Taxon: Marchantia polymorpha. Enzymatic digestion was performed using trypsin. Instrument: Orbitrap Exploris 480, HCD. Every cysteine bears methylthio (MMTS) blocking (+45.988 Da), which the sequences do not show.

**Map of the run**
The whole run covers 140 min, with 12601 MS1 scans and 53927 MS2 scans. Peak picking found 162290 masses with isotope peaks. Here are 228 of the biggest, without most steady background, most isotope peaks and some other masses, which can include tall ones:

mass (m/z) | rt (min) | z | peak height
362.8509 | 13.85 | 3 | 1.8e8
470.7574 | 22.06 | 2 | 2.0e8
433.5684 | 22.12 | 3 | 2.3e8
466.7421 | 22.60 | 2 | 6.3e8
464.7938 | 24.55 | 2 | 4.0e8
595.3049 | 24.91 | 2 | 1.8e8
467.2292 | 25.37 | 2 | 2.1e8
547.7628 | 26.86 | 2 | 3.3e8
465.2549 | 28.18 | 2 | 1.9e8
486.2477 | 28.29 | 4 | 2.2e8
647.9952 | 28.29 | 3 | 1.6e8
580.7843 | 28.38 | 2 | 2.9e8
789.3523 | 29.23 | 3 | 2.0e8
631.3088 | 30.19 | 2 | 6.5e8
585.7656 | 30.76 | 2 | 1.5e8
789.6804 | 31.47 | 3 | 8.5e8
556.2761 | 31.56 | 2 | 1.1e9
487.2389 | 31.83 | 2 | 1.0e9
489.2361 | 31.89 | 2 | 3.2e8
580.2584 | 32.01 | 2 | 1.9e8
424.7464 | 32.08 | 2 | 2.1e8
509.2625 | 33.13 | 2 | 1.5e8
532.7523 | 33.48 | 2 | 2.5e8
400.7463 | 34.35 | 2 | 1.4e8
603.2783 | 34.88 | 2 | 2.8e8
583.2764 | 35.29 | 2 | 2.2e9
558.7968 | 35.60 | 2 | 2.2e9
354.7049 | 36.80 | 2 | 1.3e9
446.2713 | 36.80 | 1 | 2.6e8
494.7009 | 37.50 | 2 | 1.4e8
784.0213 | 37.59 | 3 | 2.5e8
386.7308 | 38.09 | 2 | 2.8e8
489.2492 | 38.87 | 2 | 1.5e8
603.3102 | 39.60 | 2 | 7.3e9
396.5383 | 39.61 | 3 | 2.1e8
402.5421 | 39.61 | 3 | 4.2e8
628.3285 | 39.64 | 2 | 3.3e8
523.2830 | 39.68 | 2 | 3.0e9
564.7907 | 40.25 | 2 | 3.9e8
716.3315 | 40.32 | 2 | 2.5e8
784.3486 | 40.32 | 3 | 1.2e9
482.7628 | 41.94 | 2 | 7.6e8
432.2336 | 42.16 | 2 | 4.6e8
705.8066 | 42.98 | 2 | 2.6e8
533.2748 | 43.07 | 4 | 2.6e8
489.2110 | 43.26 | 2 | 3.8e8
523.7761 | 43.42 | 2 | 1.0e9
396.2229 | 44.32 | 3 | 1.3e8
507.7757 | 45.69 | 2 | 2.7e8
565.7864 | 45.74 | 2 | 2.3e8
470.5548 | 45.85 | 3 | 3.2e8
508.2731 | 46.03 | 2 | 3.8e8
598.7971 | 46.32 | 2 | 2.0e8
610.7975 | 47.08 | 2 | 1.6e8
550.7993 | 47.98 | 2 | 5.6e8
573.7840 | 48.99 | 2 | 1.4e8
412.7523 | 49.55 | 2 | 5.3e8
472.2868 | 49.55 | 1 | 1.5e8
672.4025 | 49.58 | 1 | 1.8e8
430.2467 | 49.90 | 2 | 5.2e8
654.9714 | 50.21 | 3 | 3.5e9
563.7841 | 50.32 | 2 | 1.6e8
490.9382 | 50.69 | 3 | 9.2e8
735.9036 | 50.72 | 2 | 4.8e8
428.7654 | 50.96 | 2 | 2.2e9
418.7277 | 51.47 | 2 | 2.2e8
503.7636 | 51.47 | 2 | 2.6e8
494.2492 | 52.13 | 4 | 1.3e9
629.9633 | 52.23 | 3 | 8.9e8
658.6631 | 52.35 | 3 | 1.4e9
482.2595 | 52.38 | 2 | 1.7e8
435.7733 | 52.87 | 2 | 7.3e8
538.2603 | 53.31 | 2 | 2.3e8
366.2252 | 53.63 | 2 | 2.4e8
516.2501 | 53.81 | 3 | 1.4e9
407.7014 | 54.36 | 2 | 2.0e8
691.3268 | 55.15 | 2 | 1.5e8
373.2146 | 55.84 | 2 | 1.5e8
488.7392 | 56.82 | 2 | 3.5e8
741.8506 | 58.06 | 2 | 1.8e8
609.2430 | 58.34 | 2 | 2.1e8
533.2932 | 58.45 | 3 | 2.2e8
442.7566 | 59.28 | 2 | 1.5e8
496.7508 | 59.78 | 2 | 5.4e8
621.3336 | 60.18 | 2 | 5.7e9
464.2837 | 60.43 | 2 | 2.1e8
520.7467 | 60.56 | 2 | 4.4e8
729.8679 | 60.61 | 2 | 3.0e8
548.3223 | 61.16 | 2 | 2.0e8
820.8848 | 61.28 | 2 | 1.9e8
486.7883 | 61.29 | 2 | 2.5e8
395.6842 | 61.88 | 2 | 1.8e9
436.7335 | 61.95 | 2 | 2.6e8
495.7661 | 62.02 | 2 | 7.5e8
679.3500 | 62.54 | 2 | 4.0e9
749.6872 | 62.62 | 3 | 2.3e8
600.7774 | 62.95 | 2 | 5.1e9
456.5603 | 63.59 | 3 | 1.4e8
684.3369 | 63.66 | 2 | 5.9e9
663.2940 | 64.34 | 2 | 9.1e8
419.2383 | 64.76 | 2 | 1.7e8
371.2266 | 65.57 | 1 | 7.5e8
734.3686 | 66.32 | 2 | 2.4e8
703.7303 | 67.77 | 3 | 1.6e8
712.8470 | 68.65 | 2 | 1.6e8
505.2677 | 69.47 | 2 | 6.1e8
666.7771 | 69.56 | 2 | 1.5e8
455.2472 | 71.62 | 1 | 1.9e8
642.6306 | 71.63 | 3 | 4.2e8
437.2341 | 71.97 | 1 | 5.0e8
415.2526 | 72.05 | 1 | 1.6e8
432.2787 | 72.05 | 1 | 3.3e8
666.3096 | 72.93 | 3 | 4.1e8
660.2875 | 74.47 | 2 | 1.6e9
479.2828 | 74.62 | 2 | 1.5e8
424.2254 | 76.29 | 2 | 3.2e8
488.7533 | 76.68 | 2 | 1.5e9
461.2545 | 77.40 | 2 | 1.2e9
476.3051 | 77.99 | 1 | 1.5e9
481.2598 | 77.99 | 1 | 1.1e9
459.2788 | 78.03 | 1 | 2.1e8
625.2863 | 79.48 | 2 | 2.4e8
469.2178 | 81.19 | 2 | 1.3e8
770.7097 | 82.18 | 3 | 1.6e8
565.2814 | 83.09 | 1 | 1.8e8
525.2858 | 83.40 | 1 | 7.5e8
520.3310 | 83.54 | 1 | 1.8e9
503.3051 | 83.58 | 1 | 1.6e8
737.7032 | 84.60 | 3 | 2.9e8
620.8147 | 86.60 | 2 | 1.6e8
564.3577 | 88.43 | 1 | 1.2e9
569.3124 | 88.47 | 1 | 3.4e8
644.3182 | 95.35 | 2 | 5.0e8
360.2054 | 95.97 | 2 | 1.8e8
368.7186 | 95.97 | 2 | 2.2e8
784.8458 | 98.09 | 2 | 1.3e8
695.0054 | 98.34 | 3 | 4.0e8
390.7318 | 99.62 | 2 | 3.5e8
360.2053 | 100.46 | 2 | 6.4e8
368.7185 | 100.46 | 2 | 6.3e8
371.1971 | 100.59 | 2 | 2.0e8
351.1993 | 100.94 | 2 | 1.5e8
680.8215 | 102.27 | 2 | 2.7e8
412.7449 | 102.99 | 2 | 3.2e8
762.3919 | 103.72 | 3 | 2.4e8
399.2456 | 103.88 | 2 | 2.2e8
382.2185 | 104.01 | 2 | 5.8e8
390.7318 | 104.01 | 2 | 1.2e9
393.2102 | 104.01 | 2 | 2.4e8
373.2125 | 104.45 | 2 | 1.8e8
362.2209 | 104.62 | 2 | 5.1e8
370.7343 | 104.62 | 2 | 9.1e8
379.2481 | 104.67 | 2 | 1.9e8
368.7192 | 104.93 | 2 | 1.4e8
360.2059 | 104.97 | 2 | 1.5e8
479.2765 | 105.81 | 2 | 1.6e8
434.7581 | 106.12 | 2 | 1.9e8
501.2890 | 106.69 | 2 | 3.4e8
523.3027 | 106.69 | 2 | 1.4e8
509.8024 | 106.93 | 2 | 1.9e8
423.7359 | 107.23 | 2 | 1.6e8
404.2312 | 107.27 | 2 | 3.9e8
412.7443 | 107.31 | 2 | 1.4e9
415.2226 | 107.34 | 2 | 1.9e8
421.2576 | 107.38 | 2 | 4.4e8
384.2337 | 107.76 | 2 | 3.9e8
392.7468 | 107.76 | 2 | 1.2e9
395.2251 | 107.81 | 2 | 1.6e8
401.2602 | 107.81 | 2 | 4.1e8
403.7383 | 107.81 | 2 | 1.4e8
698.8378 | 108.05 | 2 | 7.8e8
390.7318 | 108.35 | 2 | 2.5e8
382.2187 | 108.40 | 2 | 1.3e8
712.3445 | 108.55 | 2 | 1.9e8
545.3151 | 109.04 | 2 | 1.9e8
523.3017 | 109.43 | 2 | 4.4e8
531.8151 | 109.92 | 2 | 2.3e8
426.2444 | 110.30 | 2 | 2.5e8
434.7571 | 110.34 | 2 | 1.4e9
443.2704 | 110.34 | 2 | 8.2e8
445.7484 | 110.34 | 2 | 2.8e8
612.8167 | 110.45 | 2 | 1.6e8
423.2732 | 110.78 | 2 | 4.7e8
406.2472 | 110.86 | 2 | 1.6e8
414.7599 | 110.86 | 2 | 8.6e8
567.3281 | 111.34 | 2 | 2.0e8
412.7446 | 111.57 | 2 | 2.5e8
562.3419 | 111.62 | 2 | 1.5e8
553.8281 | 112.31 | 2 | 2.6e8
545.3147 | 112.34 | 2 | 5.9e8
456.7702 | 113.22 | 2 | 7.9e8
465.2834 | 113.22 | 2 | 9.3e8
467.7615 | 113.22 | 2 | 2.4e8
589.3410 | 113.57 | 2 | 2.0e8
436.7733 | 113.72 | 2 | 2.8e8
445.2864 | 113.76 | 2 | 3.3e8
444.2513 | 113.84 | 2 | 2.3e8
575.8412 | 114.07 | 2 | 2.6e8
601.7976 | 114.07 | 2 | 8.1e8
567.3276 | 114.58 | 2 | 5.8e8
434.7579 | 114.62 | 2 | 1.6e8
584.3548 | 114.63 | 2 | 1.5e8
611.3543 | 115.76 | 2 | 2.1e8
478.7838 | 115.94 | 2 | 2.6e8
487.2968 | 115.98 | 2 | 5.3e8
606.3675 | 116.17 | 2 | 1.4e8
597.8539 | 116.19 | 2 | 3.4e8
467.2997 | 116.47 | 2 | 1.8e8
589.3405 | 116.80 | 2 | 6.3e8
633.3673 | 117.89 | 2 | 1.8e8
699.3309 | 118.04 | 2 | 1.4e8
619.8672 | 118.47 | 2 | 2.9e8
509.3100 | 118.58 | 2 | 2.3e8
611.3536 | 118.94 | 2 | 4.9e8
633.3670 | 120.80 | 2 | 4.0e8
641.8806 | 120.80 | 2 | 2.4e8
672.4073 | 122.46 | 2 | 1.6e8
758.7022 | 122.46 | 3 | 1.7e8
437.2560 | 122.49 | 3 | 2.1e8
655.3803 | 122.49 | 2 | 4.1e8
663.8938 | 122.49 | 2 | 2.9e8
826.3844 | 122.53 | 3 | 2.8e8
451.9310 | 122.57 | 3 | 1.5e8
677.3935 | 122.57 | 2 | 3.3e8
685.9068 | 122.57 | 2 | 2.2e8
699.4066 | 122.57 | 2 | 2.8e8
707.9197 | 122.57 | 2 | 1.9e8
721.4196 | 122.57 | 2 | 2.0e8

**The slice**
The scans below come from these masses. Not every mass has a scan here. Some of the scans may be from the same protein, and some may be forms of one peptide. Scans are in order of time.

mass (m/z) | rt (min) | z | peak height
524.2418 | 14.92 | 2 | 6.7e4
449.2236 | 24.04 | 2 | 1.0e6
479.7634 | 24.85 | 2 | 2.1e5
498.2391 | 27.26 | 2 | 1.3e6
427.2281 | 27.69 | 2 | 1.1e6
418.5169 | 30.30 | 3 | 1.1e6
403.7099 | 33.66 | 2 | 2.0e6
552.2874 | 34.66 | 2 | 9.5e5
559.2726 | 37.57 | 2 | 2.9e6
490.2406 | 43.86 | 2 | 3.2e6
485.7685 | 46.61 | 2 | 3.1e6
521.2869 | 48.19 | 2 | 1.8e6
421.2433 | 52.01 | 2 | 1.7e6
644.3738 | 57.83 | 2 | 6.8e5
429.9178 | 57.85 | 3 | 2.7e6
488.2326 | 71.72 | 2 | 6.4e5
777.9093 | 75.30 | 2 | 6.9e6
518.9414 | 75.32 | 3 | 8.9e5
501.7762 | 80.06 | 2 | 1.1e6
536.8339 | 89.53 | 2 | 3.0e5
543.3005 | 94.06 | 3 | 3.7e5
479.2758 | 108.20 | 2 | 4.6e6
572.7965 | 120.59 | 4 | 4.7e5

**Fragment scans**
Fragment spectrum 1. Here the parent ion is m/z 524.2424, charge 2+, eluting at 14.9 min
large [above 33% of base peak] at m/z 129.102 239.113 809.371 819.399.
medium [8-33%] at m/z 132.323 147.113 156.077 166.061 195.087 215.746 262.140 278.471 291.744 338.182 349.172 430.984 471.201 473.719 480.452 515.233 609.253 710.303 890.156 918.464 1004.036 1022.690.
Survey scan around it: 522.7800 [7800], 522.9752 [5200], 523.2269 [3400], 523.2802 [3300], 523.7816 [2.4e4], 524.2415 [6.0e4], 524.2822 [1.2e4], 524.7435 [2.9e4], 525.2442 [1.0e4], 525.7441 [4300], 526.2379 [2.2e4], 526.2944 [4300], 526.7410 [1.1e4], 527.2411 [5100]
Plausible peptides:
1. THVTMESDK, probability 0.99
From: Clathrin heavy chain (AXG93_2402s1260, A0A176VTJ1)
Ion assignments: 239.113 -> b2, 129.102 -> y1-18, 809.371 -> y7, 710.303 -> y6, 338.182 -> b3, 147.113 -> y1, 473.719 -> y8^2, 349.172 -> y3, 262.140 -> y2, 515.233 -> precursor-18^2, 609.253 -> y5

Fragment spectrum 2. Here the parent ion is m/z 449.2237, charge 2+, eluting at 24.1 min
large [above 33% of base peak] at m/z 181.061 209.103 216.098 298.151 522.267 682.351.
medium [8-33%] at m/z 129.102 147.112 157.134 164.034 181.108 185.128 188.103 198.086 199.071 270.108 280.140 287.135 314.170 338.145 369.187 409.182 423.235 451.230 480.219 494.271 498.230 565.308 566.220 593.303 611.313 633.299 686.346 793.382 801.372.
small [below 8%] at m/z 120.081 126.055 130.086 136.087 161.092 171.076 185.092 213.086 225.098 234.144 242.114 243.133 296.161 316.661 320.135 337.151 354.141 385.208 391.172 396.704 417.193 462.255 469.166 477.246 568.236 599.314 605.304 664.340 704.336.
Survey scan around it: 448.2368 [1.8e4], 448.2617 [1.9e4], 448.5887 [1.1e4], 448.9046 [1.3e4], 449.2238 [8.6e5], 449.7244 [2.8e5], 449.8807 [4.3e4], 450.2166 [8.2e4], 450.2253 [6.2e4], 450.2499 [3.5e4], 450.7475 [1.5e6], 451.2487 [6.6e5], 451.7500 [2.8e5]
Plausible peptides:
1. SQALEAHAA, probability 0.99
From: Clathrin heavy chain (AXG93_2402s1260, A0A176VTJ1)
Ion assignments: 216.098 -> b2, 298.151 -> y3, 209.103 -> int AH, 682.351 -> y7, 593.303 -> y6-18, 287.135 -> b3, 369.187 -> y4, 611.313 -> y6, 498.230 -> y5, 338.145 -> int EAH, 199.071 -> b2-17, 409.182 -> int EAHA, 280.140 -> y3-18, 314.170 -> int ALE, 793.382 -> y8-17, 181.108 -> int AH-28, 185.128 -> int AL, 451.230 -> int LEAH, 188.103 -> a2, 270.108 -> b3-17, 480.219 -> y5-18, 157.134 -> int AL-28, 198.086 -> b2-18, 320.135 -> int EAH-18, 396.704 -> y8-18^2, 161.092 -> y2, 664.340 -> y7-18, 385.208 -> int ALEA, 296.161 -> int ALE-18, 243.133 -> int LE

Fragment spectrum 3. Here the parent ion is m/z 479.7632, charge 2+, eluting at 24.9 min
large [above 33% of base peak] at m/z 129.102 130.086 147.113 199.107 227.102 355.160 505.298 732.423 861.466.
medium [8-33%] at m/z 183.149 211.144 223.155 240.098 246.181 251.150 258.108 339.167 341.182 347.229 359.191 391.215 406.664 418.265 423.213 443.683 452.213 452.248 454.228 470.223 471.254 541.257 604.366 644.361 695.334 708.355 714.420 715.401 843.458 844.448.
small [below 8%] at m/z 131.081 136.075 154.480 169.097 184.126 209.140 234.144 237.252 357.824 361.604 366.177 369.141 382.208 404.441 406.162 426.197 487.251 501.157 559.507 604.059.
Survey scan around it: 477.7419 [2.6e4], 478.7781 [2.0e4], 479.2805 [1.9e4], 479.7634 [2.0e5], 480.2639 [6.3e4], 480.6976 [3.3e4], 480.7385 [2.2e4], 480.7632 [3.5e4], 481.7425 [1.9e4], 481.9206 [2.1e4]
Plausible peptides:
1. PEQVSATVK, probability 0.99
From: Clathrin heavy chain (AXG93_2402s1260, A0A176VTJ1)
Ion assignments: 199.107 -> a2, 861.466 -> y8, 147.113 -> y1, 732.423 -> y7, 227.102 -> b2, 355.160 -> b3, 130.086 -> y1-17, 505.298 -> y5, 129.102 -> y1-18, 604.366 -> y6, 246.181 -> y2, 715.401 -> y7-17, 418.265 -> y4, 843.458 -> y8-18, 258.108 -> int EQ, 347.229 -> y3, 454.228 -> b4, 695.334 -> b7-18, 844.448 -> y8-17, 714.420 -> y7-18, 240.098 -> int EQ-18, 541.257 -> b5, 471.254 -> precursor-17^2, 359.191 -> int VSAT

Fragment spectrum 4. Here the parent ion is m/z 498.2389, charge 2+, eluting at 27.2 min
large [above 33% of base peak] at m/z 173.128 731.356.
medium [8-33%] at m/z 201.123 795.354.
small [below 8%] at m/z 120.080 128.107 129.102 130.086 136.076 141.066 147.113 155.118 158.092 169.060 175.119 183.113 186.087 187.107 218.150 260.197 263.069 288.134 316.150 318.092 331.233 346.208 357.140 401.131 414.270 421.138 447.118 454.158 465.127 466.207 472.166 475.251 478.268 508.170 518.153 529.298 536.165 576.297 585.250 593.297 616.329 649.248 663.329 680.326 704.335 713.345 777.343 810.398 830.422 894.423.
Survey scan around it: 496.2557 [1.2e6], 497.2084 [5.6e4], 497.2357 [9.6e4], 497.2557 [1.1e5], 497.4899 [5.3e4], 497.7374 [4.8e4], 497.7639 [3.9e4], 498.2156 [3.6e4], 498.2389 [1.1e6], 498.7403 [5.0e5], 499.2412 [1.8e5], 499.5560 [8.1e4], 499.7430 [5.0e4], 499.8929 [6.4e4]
Plausible peptides:
1. TVDSDM(+15.99)ALK, probability 0.99
From: Clathrin heavy chain (AXG93_2402s1260, A0A176VTJ1)
Ion assignments: 173.128 -> a2, 731.356 -> y7-64, 795.354 -> y7, 201.123 -> b2, 129.102 -> y1-18, 616.329 -> y6-64, 680.326 -> y6, 147.113 -> y1, 260.197 -> y2, 414.270 -> y4-64, 465.127 -> int DSDM(+15.99), 331.233 -> y3, 478.268 -> y4, 130.086 -> y1-17, 777.343 -> y7-18, 318.092 -> int DSD, 830.422 -> y8-64, 894.423 -> y8, 183.113 -> b2-18, 316.150 -> b3, 421.138 -> int SDM(+15.99)A, 529.298 -> y5-64, 263.069 -> int DM(+15.99), 593.297 -> y5

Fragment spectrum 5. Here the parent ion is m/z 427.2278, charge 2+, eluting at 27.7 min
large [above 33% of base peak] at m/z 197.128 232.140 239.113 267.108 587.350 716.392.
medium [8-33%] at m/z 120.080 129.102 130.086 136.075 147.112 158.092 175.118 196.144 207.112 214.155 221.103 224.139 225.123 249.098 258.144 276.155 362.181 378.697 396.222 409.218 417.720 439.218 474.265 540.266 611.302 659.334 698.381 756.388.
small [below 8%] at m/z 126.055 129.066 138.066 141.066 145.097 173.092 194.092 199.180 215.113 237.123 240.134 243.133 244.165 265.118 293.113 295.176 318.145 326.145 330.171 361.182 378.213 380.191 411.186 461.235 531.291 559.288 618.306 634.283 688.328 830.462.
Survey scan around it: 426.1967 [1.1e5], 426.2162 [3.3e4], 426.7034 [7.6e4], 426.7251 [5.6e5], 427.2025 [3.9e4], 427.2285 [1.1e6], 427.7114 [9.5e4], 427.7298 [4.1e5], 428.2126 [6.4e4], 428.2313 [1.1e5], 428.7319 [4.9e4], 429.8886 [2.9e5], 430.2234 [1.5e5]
Plausible peptides:
1. HELLEGR, probability 0.99
From: Uncharacterized protein (Mp_1g12600, A0AAF6APF4)
Ion assignments: 716.392 -> y6, 587.350 -> y5, 267.108 -> b2, 239.113 -> a2, 232.140 -> y2, 474.265 -> y4, 175.118 -> y1, 249.098 -> b2-18, 362.181 -> b3-18, 698.381 -> y6-18, 158.092 -> y1-17, 225.123 -> int EL-18, 243.133 -> int EL, 380.191 -> b3, 215.113 -> y2-17, 361.182 -> y3

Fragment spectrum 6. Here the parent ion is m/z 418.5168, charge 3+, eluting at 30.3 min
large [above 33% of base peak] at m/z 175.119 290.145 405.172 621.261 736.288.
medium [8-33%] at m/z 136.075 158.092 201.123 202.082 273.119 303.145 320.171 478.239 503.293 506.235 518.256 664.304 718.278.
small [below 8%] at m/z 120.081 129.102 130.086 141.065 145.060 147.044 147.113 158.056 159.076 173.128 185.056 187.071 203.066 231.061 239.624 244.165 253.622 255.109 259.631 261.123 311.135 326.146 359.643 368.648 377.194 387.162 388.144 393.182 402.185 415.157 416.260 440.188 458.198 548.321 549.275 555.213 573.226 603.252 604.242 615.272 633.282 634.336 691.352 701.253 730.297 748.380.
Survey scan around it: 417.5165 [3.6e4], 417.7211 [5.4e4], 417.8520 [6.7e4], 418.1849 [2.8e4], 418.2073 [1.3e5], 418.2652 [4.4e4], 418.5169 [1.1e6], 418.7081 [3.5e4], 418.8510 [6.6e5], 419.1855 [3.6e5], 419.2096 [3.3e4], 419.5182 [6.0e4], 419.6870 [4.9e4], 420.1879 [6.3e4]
Plausible peptides:
1. YRGEDDLDDR, probability 0.99
From: Protein SPT2 homolog (AXG93_93s1130, A0A176WT25)
Ion assignments: 405.172 -> y3, 736.288 -> b6, 290.145 -> y2, 175.119 -> y1, 621.261 -> b5, 136.075 -> imm(Y), 518.256 -> y4, 506.235 -> b4, 303.145 -> b2-17, 718.278 -> b6-18, 478.239 -> a4, 158.092 -> y1-17, 273.119 -> y2-17, 320.171 -> b2, 633.282 -> y5, 231.061 -> int DD, 603.252 -> b5-18, 311.135 -> b5^2, 388.144 -> y3-17, 159.076 -> int GE-28, 377.194 -> b3, 253.622 -> b4^2, 187.071 -> int GE, 387.162 -> y3-18, 458.198 -> int RGED, 203.066 -> int DD-28, 259.631 -> y4^2, 359.643 -> b6-18^2, 368.648 -> b6^2, 730.297 -> y6-18, 615.272 -> y5-18

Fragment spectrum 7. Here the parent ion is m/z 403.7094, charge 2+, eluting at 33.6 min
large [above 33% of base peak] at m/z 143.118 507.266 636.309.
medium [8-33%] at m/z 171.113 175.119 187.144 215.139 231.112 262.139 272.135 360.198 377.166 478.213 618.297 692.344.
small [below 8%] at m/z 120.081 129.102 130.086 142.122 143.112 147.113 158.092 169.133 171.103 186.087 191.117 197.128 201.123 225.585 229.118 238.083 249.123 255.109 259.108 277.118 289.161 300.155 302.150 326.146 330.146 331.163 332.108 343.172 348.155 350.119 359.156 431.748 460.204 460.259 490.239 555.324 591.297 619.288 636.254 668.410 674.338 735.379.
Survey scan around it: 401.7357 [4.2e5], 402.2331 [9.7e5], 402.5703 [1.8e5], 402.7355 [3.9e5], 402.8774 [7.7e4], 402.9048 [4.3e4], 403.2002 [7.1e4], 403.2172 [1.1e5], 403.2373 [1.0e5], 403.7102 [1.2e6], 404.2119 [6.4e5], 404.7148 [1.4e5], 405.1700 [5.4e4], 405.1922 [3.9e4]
Plausible peptides:
1. AVEFANR, probability 0.99
From: Clathrin heavy chain (AXG93_2402s1260, A0A176VTJ1)
Ion assignments: 143.118 -> a2, 636.309 -> y5, 507.266 -> y4, 171.113 -> b2, 360.198 -> y3, 175.119 -> y1, 618.297 -> y5-18, 272.135 -> y2-17, 343.172 -> y3-17, 619.288 -> y5-17, 289.161 -> y2, 120.081 -> imm(F), 201.123 -> int VE-28, 249.123 -> int EF-28, 735.379 -> y6, 229.118 -> int VE, 158.092 -> y1-17, 300.155 -> b3, 277.118 -> int EF, 259.108 -> int EF-18, 490.239 -> y4-17, 186.087 -> int AN, 330.146 -> int EFA-18, 348.155 -> int EFA

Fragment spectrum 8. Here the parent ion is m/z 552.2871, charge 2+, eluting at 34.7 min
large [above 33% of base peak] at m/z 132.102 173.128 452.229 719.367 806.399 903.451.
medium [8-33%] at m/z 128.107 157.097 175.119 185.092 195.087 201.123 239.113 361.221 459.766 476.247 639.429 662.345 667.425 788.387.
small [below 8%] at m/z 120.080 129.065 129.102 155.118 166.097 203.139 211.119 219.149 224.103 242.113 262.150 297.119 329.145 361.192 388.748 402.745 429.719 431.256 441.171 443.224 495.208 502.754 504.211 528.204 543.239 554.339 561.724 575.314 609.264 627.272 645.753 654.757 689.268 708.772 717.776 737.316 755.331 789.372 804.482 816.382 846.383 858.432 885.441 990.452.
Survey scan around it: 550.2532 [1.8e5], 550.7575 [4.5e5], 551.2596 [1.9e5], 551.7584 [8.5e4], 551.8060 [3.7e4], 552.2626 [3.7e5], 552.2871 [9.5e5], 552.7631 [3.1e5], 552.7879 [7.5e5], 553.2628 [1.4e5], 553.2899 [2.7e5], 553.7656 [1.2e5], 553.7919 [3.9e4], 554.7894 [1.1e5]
Plausible peptides:
1. VTPSGSVDVSR, probability 0.99
From: nicotinate-nucleotide diphosphorylase (carboxylating) (AXG93_3036s1260, A0A176W7N6)
Ion assignments: 806.399 -> y8, 903.451 -> y9, 452.229 -> y9^2, 719.367 -> y7, 173.128 -> a2, 157.097 -> int PS-28, 185.092 -> int PS, 201.123 -> b2, 361.221 -> y3, 476.247 -> y4, 175.119 -> y1, 662.345 -> y6, 788.387 -> y8-18, 575.314 -> y5, 502.754 -> y10^2, 443.224 -> y9-18^2, 224.103 -> int PSG-18, 242.113 -> int PSG, 543.239 -> int PSGSVD, 885.441 -> y9-18, 329.145 -> int PSGS, 789.372 -> y8-17, 262.150 -> y2

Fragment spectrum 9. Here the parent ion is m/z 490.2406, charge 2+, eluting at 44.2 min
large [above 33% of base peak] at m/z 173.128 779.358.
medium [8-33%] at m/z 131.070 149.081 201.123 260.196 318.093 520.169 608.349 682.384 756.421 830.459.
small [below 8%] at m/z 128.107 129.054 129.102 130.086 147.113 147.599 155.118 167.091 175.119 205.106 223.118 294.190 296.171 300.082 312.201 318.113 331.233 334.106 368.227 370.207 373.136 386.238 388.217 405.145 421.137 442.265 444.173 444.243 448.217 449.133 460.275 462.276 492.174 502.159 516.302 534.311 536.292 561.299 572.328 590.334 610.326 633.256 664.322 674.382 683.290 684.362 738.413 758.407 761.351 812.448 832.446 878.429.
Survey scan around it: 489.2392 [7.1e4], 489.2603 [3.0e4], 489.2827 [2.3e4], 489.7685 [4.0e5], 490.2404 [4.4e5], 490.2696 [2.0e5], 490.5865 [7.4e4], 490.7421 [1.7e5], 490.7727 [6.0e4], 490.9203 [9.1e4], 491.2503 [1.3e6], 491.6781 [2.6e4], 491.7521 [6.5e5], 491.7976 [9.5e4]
Against scan 4, the neutral mass is about 16.00 Da lighter. Shared peaks include that scan's b2, y1, y2 and y3. Moved by the same mass: scan 4's y4 to 462.276, y7 to 779.358, y8 to 878.429.
Plausible peptides:
1. TVDSDMALK, probability 0.99
From: Clathrin heavy chain (AXG93_2402s1260, A0A176VTJ1)
Ion assignments: 173.128 -> a2, 779.358 -> y7, 260.196 -> y2, 201.123 -> b2, 318.093 -> int DSD, 147.113 -> y1, 129.102 -> y1-18, 449.133 -> int DSDM, 462.276 -> y4, 331.233 -> y3, 878.429 -> y8, 130.086 -> y1-17, 761.351 -> y7-18, 405.145 -> int SDMA, 300.082 -> int DSD-18, 318.113 -> int DMA, 334.106 -> int SDM

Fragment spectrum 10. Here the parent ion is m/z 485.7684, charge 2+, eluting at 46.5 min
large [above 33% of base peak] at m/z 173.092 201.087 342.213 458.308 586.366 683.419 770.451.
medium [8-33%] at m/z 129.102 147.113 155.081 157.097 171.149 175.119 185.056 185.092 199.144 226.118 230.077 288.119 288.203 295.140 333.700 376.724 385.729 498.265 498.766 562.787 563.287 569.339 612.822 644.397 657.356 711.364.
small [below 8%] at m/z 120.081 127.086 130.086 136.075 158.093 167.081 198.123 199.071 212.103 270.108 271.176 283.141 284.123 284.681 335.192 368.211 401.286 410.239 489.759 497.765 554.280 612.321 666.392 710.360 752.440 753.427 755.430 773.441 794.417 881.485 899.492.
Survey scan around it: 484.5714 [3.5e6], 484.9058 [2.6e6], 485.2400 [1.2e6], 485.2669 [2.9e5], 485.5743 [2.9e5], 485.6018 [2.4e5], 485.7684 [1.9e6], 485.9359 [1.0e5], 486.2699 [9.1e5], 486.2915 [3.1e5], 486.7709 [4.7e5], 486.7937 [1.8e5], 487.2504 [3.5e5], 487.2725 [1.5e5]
Plausible peptides:
1. AESPQGILR, probability 0.99
From: Clathrin heavy chain (AXG93_2402s1260, A0A176VTJ1)
Ion assignments: 683.419 -> y6, 770.451 -> y7, 342.213 -> y6^2, 201.087 -> b2, 173.092 -> a2, 458.308 -> y4, 586.366 -> y5, 175.119 -> y1, 226.118 -> int PQ, 333.700 -> y6-17^2, 569.339 -> y5-17, 157.097 -> int SP-28, 376.724 -> y7-18^2, 385.729 -> y7^2, 288.203 -> y2, 185.092 -> int SP, 288.119 -> b3, 198.123 -> int PQ-28, 666.392 -> y6-17, 158.093 -> y1-17, 899.492 -> y8, 167.081 -> int SP-18, 752.440 -> y7-18, 401.286 -> y3, 881.485 -> y8-18, 271.176 -> y2-17, 283.141 -> int PQG, 753.427 -> y7-17, 270.108 -> b3-18

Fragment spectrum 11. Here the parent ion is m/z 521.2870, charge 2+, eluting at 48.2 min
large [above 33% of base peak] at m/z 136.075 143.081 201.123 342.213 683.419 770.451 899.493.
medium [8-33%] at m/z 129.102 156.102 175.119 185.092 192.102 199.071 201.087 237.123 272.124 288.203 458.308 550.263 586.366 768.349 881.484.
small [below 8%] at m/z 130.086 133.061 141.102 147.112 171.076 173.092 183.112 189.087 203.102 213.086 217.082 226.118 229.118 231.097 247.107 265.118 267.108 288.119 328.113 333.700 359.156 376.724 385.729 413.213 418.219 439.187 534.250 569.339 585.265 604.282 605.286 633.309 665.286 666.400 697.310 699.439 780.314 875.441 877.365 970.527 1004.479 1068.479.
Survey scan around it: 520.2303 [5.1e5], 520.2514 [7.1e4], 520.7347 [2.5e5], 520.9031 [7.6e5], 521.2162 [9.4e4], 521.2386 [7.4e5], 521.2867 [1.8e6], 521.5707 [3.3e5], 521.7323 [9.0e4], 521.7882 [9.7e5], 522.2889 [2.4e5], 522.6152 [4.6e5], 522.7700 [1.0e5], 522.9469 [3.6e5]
Compared with scan 10, the neutral mass is about 71.04 Da heavier. Shared peaks include scan 10's y2, y4, y5, y6, y6^2, y7, y7^2 and y8. Moved by the same mass: that scan's b2 to 272.124 (b3 here), b3 to 359.156 (b4 here).
Plausible peptides:
1. AAESPQGILR, probability 0.99
From: Clathrin heavy chain (AXG93_2402s1260, A0A176VTJ1)
Ion assignments: 683.419 -> y6, 770.451 -> y7, 143.081 -> b2, 342.213 -> y6^2, 899.493 -> y8, 458.308 -> y4, 175.119 -> y1, 586.366 -> y5, 272.124 -> b3, 881.484 -> y8-18, 288.203 -> y2, 201.087 -> int AE, 185.092 -> int SP, 199.071 -> int ES-18, 385.729 -> y7^2, 333.700 -> y6-17^2, 226.118 -> int PQ, 217.082 -> int ES, 376.724 -> y7-18^2, 569.339 -> y5-17, 189.087 -> int ES-28, 173.092 -> int AE-28, 288.119 -> int AES, 359.156 -> b4, 970.527 -> y9

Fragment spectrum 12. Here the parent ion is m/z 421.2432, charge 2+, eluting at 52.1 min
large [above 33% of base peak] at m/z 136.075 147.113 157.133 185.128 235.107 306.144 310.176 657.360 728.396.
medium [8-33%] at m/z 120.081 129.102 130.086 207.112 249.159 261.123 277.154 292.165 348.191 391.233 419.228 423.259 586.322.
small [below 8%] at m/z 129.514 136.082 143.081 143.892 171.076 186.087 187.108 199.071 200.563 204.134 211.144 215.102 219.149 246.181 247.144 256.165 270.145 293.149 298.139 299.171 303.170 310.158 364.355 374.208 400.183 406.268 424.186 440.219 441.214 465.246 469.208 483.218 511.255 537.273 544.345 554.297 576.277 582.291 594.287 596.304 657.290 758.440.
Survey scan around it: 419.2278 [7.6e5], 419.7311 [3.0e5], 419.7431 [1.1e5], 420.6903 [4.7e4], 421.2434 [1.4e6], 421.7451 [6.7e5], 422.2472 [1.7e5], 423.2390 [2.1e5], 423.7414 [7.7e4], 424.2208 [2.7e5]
Plausible peptides:
1. IAAYIYK, probability 0.70
2. IAAYLYK, probability 0.30
The sequence fits with Ile and with Leu.
From: Clathrin heavy chain (AXG93_2402s1260, A0A176VTJ1)
Ion assignments, taking the likeliest candidate: 310.176 -> y2, 728.396 -> y6, 306.144 -> int AAY, 157.133 -> a2, 136.075 -> imm(Y), 185.128 -> b2, 657.360 -> y5, 235.107 -> int AY, 147.113 -> y1, 423.259 -> y3, 129.102 -> y1-18, 348.191 -> int AYI, 419.228 -> b4, 586.322 -> y4, 249.159 -> int YI-28, 130.086 -> y1-17, 391.233 -> a4, 207.112 -> int AY-28, 292.165 -> y2-18, 277.154 -> int YI, 256.165 -> b3, 143.081 -> int AA, 511.255 -> int AYIY, 440.219 -> int YIY, 293.149 -> y2-17

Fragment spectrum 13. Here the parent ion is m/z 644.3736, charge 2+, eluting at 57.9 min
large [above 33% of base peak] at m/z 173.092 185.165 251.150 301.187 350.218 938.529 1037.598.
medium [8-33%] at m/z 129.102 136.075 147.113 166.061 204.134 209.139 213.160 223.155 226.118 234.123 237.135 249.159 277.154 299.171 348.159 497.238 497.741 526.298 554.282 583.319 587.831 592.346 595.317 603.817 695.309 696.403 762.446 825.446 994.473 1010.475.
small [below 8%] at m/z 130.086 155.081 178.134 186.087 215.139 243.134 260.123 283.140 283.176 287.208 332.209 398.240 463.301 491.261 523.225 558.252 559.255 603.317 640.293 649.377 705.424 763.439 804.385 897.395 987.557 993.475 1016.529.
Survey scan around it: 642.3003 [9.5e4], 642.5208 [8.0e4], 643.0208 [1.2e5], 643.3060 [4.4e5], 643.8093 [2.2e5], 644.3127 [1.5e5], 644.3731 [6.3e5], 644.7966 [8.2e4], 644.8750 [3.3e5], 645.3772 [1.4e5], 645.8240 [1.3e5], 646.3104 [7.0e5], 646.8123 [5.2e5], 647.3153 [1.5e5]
Plausible peptides:
1. LHVIELGPQPGK, probability 0.99
From: Clathrin heavy chain (AXG93_2402s1260, A0A176VTJ1)
Ion assignments: 251.150 -> b2, 301.187 -> y3, 350.218 -> b3, 1037.598 -> y10, 938.529 -> y9, 185.165 -> int VI-28, 223.155 -> a2, 213.160 -> int VI, 583.319 -> y6, 696.403 -> y7, 825.446 -> y8, 592.346 -> b5, 587.831 -> y11^2, 147.113 -> y1, 762.446 -> b7, 129.102 -> y1-18, 237.135 -> int HV, 204.134 -> y2, 209.139 -> int HV-28, 226.118 -> int PQ, 526.298 -> y5, 705.424 -> b6, 463.301 -> b4, 283.140 -> int GPQ, 987.557 -> b9, 155.081 -> int GP, 332.209 -> b3-18, 215.139 -> int IE-28, 243.134 -> int IE, 283.176 -> y3-18, 130.086 -> y1-17

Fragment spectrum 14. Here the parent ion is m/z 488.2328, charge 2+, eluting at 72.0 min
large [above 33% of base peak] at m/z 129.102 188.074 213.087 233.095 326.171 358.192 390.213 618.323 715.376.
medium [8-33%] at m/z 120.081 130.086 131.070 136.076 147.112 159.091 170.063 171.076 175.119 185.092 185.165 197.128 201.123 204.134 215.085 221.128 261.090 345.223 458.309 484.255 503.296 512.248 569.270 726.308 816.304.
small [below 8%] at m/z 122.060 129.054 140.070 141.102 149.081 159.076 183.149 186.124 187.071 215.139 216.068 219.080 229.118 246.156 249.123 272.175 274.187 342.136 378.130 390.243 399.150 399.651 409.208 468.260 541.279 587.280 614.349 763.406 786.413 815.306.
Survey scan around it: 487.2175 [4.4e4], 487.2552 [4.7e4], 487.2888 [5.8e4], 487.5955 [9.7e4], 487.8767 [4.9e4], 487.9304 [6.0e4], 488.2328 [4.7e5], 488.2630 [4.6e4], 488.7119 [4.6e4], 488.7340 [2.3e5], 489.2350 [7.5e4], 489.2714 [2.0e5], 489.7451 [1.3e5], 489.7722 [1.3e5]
Plausible peptides:
1. MEPDLWGK, probability 0.99
From: Clathrin heavy chain (AXG93_2402s1260, A0A176VTJ1)
Ion assignments: 233.095 -> a2, 715.376 -> y6, 326.171 -> int PDL, 390.213 -> y3, 129.102 -> y1-18, 213.087 -> int PD, 358.192 -> y6^2, 618.323 -> y5, 261.090 -> b2, 503.296 -> y4, 204.134 -> y2, 159.091 -> imm(W), 147.112 -> y1, 201.123 -> int DL-28, 130.086 -> y1-17, 185.092 -> int PD-28, 512.248 -> int PDLW, 569.270 -> int PDLWG, 229.118 -> int DL, 186.124 -> y2-18

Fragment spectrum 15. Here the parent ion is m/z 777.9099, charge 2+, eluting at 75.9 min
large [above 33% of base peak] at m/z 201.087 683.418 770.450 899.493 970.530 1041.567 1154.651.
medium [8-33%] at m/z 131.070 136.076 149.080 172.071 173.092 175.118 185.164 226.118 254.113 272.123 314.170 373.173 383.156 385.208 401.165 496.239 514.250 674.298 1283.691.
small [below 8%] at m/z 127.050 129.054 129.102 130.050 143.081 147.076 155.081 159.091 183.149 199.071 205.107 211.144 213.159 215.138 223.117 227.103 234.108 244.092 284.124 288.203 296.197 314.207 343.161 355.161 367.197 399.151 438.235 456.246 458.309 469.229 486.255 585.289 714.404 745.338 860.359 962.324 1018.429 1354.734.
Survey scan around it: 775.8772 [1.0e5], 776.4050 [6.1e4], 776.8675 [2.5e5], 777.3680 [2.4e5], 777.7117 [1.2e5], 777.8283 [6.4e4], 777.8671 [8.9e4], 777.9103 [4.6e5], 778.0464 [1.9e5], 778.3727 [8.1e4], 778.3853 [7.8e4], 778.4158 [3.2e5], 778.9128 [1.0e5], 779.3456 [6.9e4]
Compared with scan 11, this peptide measures about 513.25 Da heavier. Shared peaks include scan 11's y1, y2, y4, y6, y7, y8 and y9.
Plausible peptides:
1. EAAELAAESPQGILR, probability 0.99
From: Clathrin heavy chain (AXG93_2402s1260, A0A176VTJ1)
Ion assignments: 1041.567 -> y10, 970.530 -> y9, 770.450 -> y7, 201.087 -> b2, 899.493 -> y8, 1154.651 -> y11, 683.418 -> y6, 272.123 -> b3, 401.165 -> b4, 383.156 -> b4-18, 175.118 -> y1, 314.170 -> int AEL, 173.092 -> a2, 1283.691 -> y12, 226.118 -> int PQ, 385.208 -> int AAEL, 254.113 -> b3-18, 496.239 -> b5-18, 373.173 -> a4, 514.250 -> b5, 486.255 -> a5, 288.203 -> y2, 458.309 -> y4, 585.289 -> b6, 143.081 -> int AA, 1354.734 -> y13

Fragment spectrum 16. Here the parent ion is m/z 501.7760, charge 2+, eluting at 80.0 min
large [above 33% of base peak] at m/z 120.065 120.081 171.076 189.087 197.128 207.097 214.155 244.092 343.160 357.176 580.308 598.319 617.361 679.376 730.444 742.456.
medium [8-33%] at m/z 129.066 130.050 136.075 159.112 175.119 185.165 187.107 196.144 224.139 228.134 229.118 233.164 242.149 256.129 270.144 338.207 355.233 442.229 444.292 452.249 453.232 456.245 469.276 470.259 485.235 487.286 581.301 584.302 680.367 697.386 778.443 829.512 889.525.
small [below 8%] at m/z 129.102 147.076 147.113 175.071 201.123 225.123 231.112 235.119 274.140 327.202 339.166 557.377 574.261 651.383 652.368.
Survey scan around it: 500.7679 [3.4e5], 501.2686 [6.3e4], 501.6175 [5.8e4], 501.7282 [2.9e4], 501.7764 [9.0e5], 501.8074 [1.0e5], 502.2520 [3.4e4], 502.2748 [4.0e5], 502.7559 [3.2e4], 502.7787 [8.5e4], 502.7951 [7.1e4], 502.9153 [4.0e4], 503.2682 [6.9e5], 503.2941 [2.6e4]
Plausible peptides:
1. QLIDQVVST, probability 0.99
From: Clathrin heavy chain (AXG93_2402s1260, A0A176VTJ1)
Ion assignments: 189.087 -> y2-18, 207.097 -> y2, 580.308 -> b5-18, 343.160 -> int DQV, 120.065 -> y1, 679.376 -> b6-18, 214.155 -> a2, 357.176 -> int IDQ, 598.319 -> b5, 242.149 -> b2, 452.249 -> b4-18, 680.367 -> b6-17, 456.245 -> int IDQV, 470.259 -> b4, 355.233 -> b3, 697.386 -> b6, 442.229 -> int DQVV, 453.232 -> b4-17, 338.207 -> b3-17, 224.139 -> b2-18, 778.443 -> b7-18, 225.123 -> b2-17, 327.202 -> int QVV

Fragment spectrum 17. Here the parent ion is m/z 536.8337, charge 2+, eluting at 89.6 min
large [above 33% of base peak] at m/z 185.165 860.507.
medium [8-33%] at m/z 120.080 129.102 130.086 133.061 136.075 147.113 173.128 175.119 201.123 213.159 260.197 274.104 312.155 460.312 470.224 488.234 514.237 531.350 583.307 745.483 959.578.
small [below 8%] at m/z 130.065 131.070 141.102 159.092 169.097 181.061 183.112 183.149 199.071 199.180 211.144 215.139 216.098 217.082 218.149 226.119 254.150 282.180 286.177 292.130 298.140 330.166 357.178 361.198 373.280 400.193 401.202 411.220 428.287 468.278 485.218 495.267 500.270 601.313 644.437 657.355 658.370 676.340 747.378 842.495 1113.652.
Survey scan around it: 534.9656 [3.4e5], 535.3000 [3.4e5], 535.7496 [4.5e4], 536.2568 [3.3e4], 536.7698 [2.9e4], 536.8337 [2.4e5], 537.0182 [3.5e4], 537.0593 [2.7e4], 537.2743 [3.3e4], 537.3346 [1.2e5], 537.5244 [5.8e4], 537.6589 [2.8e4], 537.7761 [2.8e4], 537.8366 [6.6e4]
Plausible peptides:
1. IVDTIASLIK, probability 0.99
From: Uncharacterized protein (Mp_1g12600, A0AAF6APF4)
Ion assignments: 185.165 -> a2, 860.507 -> y8, 147.113 -> y1, 213.159 -> b2, 959.578 -> y9, 129.102 -> y1-18, 531.350 -> y5, 460.312 -> y4, 130.086 -> y1-17, 745.483 -> y7, 173.128 -> int SL-28, 201.123 -> int SL, 260.197 -> y2, 312.155 -> int DTI-18, 401.202 -> int DTIA, 644.437 -> y6, 330.166 -> int DTI, 183.112 -> int SL-18, 373.280 -> y3, 215.139 -> int TI, 217.082 -> int DT, 842.495 -> y8-18, 411.220 -> b4-18, 286.177 -> int TIA, 199.071 -> int DT-18

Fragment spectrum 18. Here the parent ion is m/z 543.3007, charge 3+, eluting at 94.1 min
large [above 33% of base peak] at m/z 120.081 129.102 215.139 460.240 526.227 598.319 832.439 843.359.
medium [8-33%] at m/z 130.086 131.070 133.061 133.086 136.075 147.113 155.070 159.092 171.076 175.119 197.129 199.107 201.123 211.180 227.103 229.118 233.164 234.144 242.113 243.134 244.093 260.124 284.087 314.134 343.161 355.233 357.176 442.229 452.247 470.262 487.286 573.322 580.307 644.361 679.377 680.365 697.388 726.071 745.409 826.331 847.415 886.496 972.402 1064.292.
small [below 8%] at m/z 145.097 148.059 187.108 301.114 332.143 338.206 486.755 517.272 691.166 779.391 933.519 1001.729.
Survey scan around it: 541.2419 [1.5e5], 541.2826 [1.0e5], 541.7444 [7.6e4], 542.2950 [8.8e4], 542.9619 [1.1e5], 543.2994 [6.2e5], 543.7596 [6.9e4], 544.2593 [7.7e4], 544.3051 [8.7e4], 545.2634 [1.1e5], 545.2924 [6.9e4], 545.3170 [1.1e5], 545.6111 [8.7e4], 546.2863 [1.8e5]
Against scan 16, this peptide measures about 625.34 Da heavier. The peaks in common include that scan's b3, b4, b5 and b6. Shifted by that mass: scan 16's y1 to 745.409 (y7 here), y2 to 832.439 (y8 here).
Plausible peptides:
1. QLIDQVVSTALPESK, probability 0.99
From: Clathrin heavy chain (AXG93_2402s1260, A0A176VTJ1)
Ion assignments: 460.240 -> y4, 832.439 -> y8, 598.319 -> b5, 129.102 -> y1-18, 234.144 -> y2, 147.113 -> y1, 644.361 -> y6, 697.388 -> b6, 679.377 -> b6-18, 580.307 -> b5-18, 680.365 -> b6-17, 130.086 -> y1-17, 573.322 -> y5, 314.134 -> int PES, 242.113 -> int STA-18, 452.247 -> b4-18, 260.124 -> int STA, 355.233 -> b3, 470.262 -> b4, 343.161 -> int DQV, 745.409 -> y7, 357.176 -> int IDQ, 442.229 -> y4-18, 338.206 -> b3-17

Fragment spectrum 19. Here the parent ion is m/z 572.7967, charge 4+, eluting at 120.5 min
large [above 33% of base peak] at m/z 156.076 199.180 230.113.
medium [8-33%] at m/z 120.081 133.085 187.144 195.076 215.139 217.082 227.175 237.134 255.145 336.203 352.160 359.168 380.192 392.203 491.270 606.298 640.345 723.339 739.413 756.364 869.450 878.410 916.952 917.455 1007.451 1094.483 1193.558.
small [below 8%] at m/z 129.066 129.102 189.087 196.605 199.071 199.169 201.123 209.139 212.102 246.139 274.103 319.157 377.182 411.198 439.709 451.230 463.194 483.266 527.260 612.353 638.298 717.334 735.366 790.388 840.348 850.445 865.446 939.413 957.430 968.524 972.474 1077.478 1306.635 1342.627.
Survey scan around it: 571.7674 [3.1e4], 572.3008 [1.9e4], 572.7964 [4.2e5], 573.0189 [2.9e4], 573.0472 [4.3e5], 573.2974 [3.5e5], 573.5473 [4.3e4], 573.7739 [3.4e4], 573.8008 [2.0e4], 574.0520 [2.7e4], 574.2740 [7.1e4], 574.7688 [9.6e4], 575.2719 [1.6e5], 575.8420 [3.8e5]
Plausible peptides:
1. LLTQFLEHLVSEGSQDVHVH, probability 0.99
From: Clathrin heavy chain (AXG93_2402s1260, A0A176VTJ1)
Ion assignments: 199.180 -> a2, 230.113 -> int TQ, 156.076 -> y1, 227.175 -> b2, 1094.483 -> y10, 392.203 -> y3, 606.298 -> y5, 878.410 -> y8, 120.081 -> imm(F), 491.270 -> y4, 255.145 -> y2, 237.134 -> y2-18, 380.192 -> int LEH, 917.455 -> y16^2+i, 1193.558 -> y11, 217.082 -> int SE, 187.144 -> int LT-28, 359.168 -> y6-17^2, 352.160 -> int DVH, 336.203 -> int VHV, 916.952 -> y16^2, 1007.451 -> y9, 215.139 -> int LT, 189.087 -> int SE-28, 212.102 -> int TQ-18, 451.230 -> int DVHV, 717.334 -> y6-17, 274.103 -> int SEG, 246.139 -> y4^2, 439.709 -> y8^2, 196.605 -> y3^2, 377.182 -> int TQF, 1306.635 -> y12, 199.071 -> int SE-18, 527.260 -> int FLEH, 411.198 -> y7^2

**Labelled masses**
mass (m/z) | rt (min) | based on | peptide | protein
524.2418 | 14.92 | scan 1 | THVTMESDK | Clathrin heavy chain (A0A176VTJ1)
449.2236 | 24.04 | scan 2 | SQALEAHAA | Clathrin heavy chain (A0A176VTJ1)
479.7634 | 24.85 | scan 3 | PEQVSATVK | Clathrin heavy chain (A0A176VTJ1)
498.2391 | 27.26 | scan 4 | TVDSDM(+15.99)ALK | Clathrin heavy chain (A0A176VTJ1)
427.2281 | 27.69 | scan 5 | HELLEGR | Uncharacterized protein (A0AAF6APF4)
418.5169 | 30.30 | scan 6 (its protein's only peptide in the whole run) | YRGEDDLDDR | Protein SPT2 homolog (A0A176WT25) (rests on one peptide)
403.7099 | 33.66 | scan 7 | AVEFANR | Clathrin heavy chain (A0A176VTJ1)
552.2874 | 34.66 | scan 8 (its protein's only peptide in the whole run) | VTPSGSVDVSR | nicotinate-nucleotide diphosphorylase (carboxylating) (A0A176W7N6) (rests on one peptide)
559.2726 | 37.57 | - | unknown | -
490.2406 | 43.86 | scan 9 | TVDSDMALK | Clathrin heavy chain (A0A176VTJ1)
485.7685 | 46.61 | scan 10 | AESPQGILR | Clathrin heavy chain (A0A176VTJ1)
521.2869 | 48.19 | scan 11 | AAESPQGILR | Clathrin heavy chain (A0A176VTJ1)
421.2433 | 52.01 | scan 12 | IAAYIYK (I or L uncertain) | Clathrin heavy chain (A0A176VTJ1)
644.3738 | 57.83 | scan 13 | LHVIELGPQPGK | Clathrin heavy chain (A0A176VTJ1)
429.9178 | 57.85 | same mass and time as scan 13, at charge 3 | LHVIELGPQPGK | Clathrin heavy chain (A0A176VTJ1)
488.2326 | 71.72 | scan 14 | MEPDLWGK | Clathrin heavy chain (A0A176VTJ1)
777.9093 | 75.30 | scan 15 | EAAELAAESPQGILR | Clathrin heavy chain (A0A176VTJ1)
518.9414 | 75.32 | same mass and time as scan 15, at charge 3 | EAAELAAESPQGILR | Clathrin heavy chain (A0A176VTJ1)
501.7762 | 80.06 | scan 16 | QLIDQVVST | Clathrin heavy chain (A0A176VTJ1)
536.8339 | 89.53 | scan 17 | IVDTIASLIK | Uncharacterized protein (A0AAF6APF4)
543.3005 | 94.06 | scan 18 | QLIDQVVSTALPESK | Clathrin heavy chain (A0A176VTJ1)
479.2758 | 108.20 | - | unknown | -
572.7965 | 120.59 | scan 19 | LLTQFLEHLVSEGSQDVHVH | Clathrin heavy chain (A0A176VTJ1)

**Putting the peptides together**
- Scans 1, 2, 3, 4, 7, 9, 10, 11, 12, 13, 14, 15, 16, 18 and 19: 14 peptides of Clathrin heavy chain (AXG93_2402s1260, A0A176VTJ1). These scans cover residues 29-37, 201-209, 242-253, 392-406, 482-490, 871-890, 965-972, 983-997, 999-1007, 1109-1115 and 1524-1530 of its 1702 residues.
- Scans 5 and 17: 2 peptides of Uncharacterized protein (Mp_1g12600, A0AAF6APF4). These scans cover residues 69-78 and 780-786 of its 1072 residues.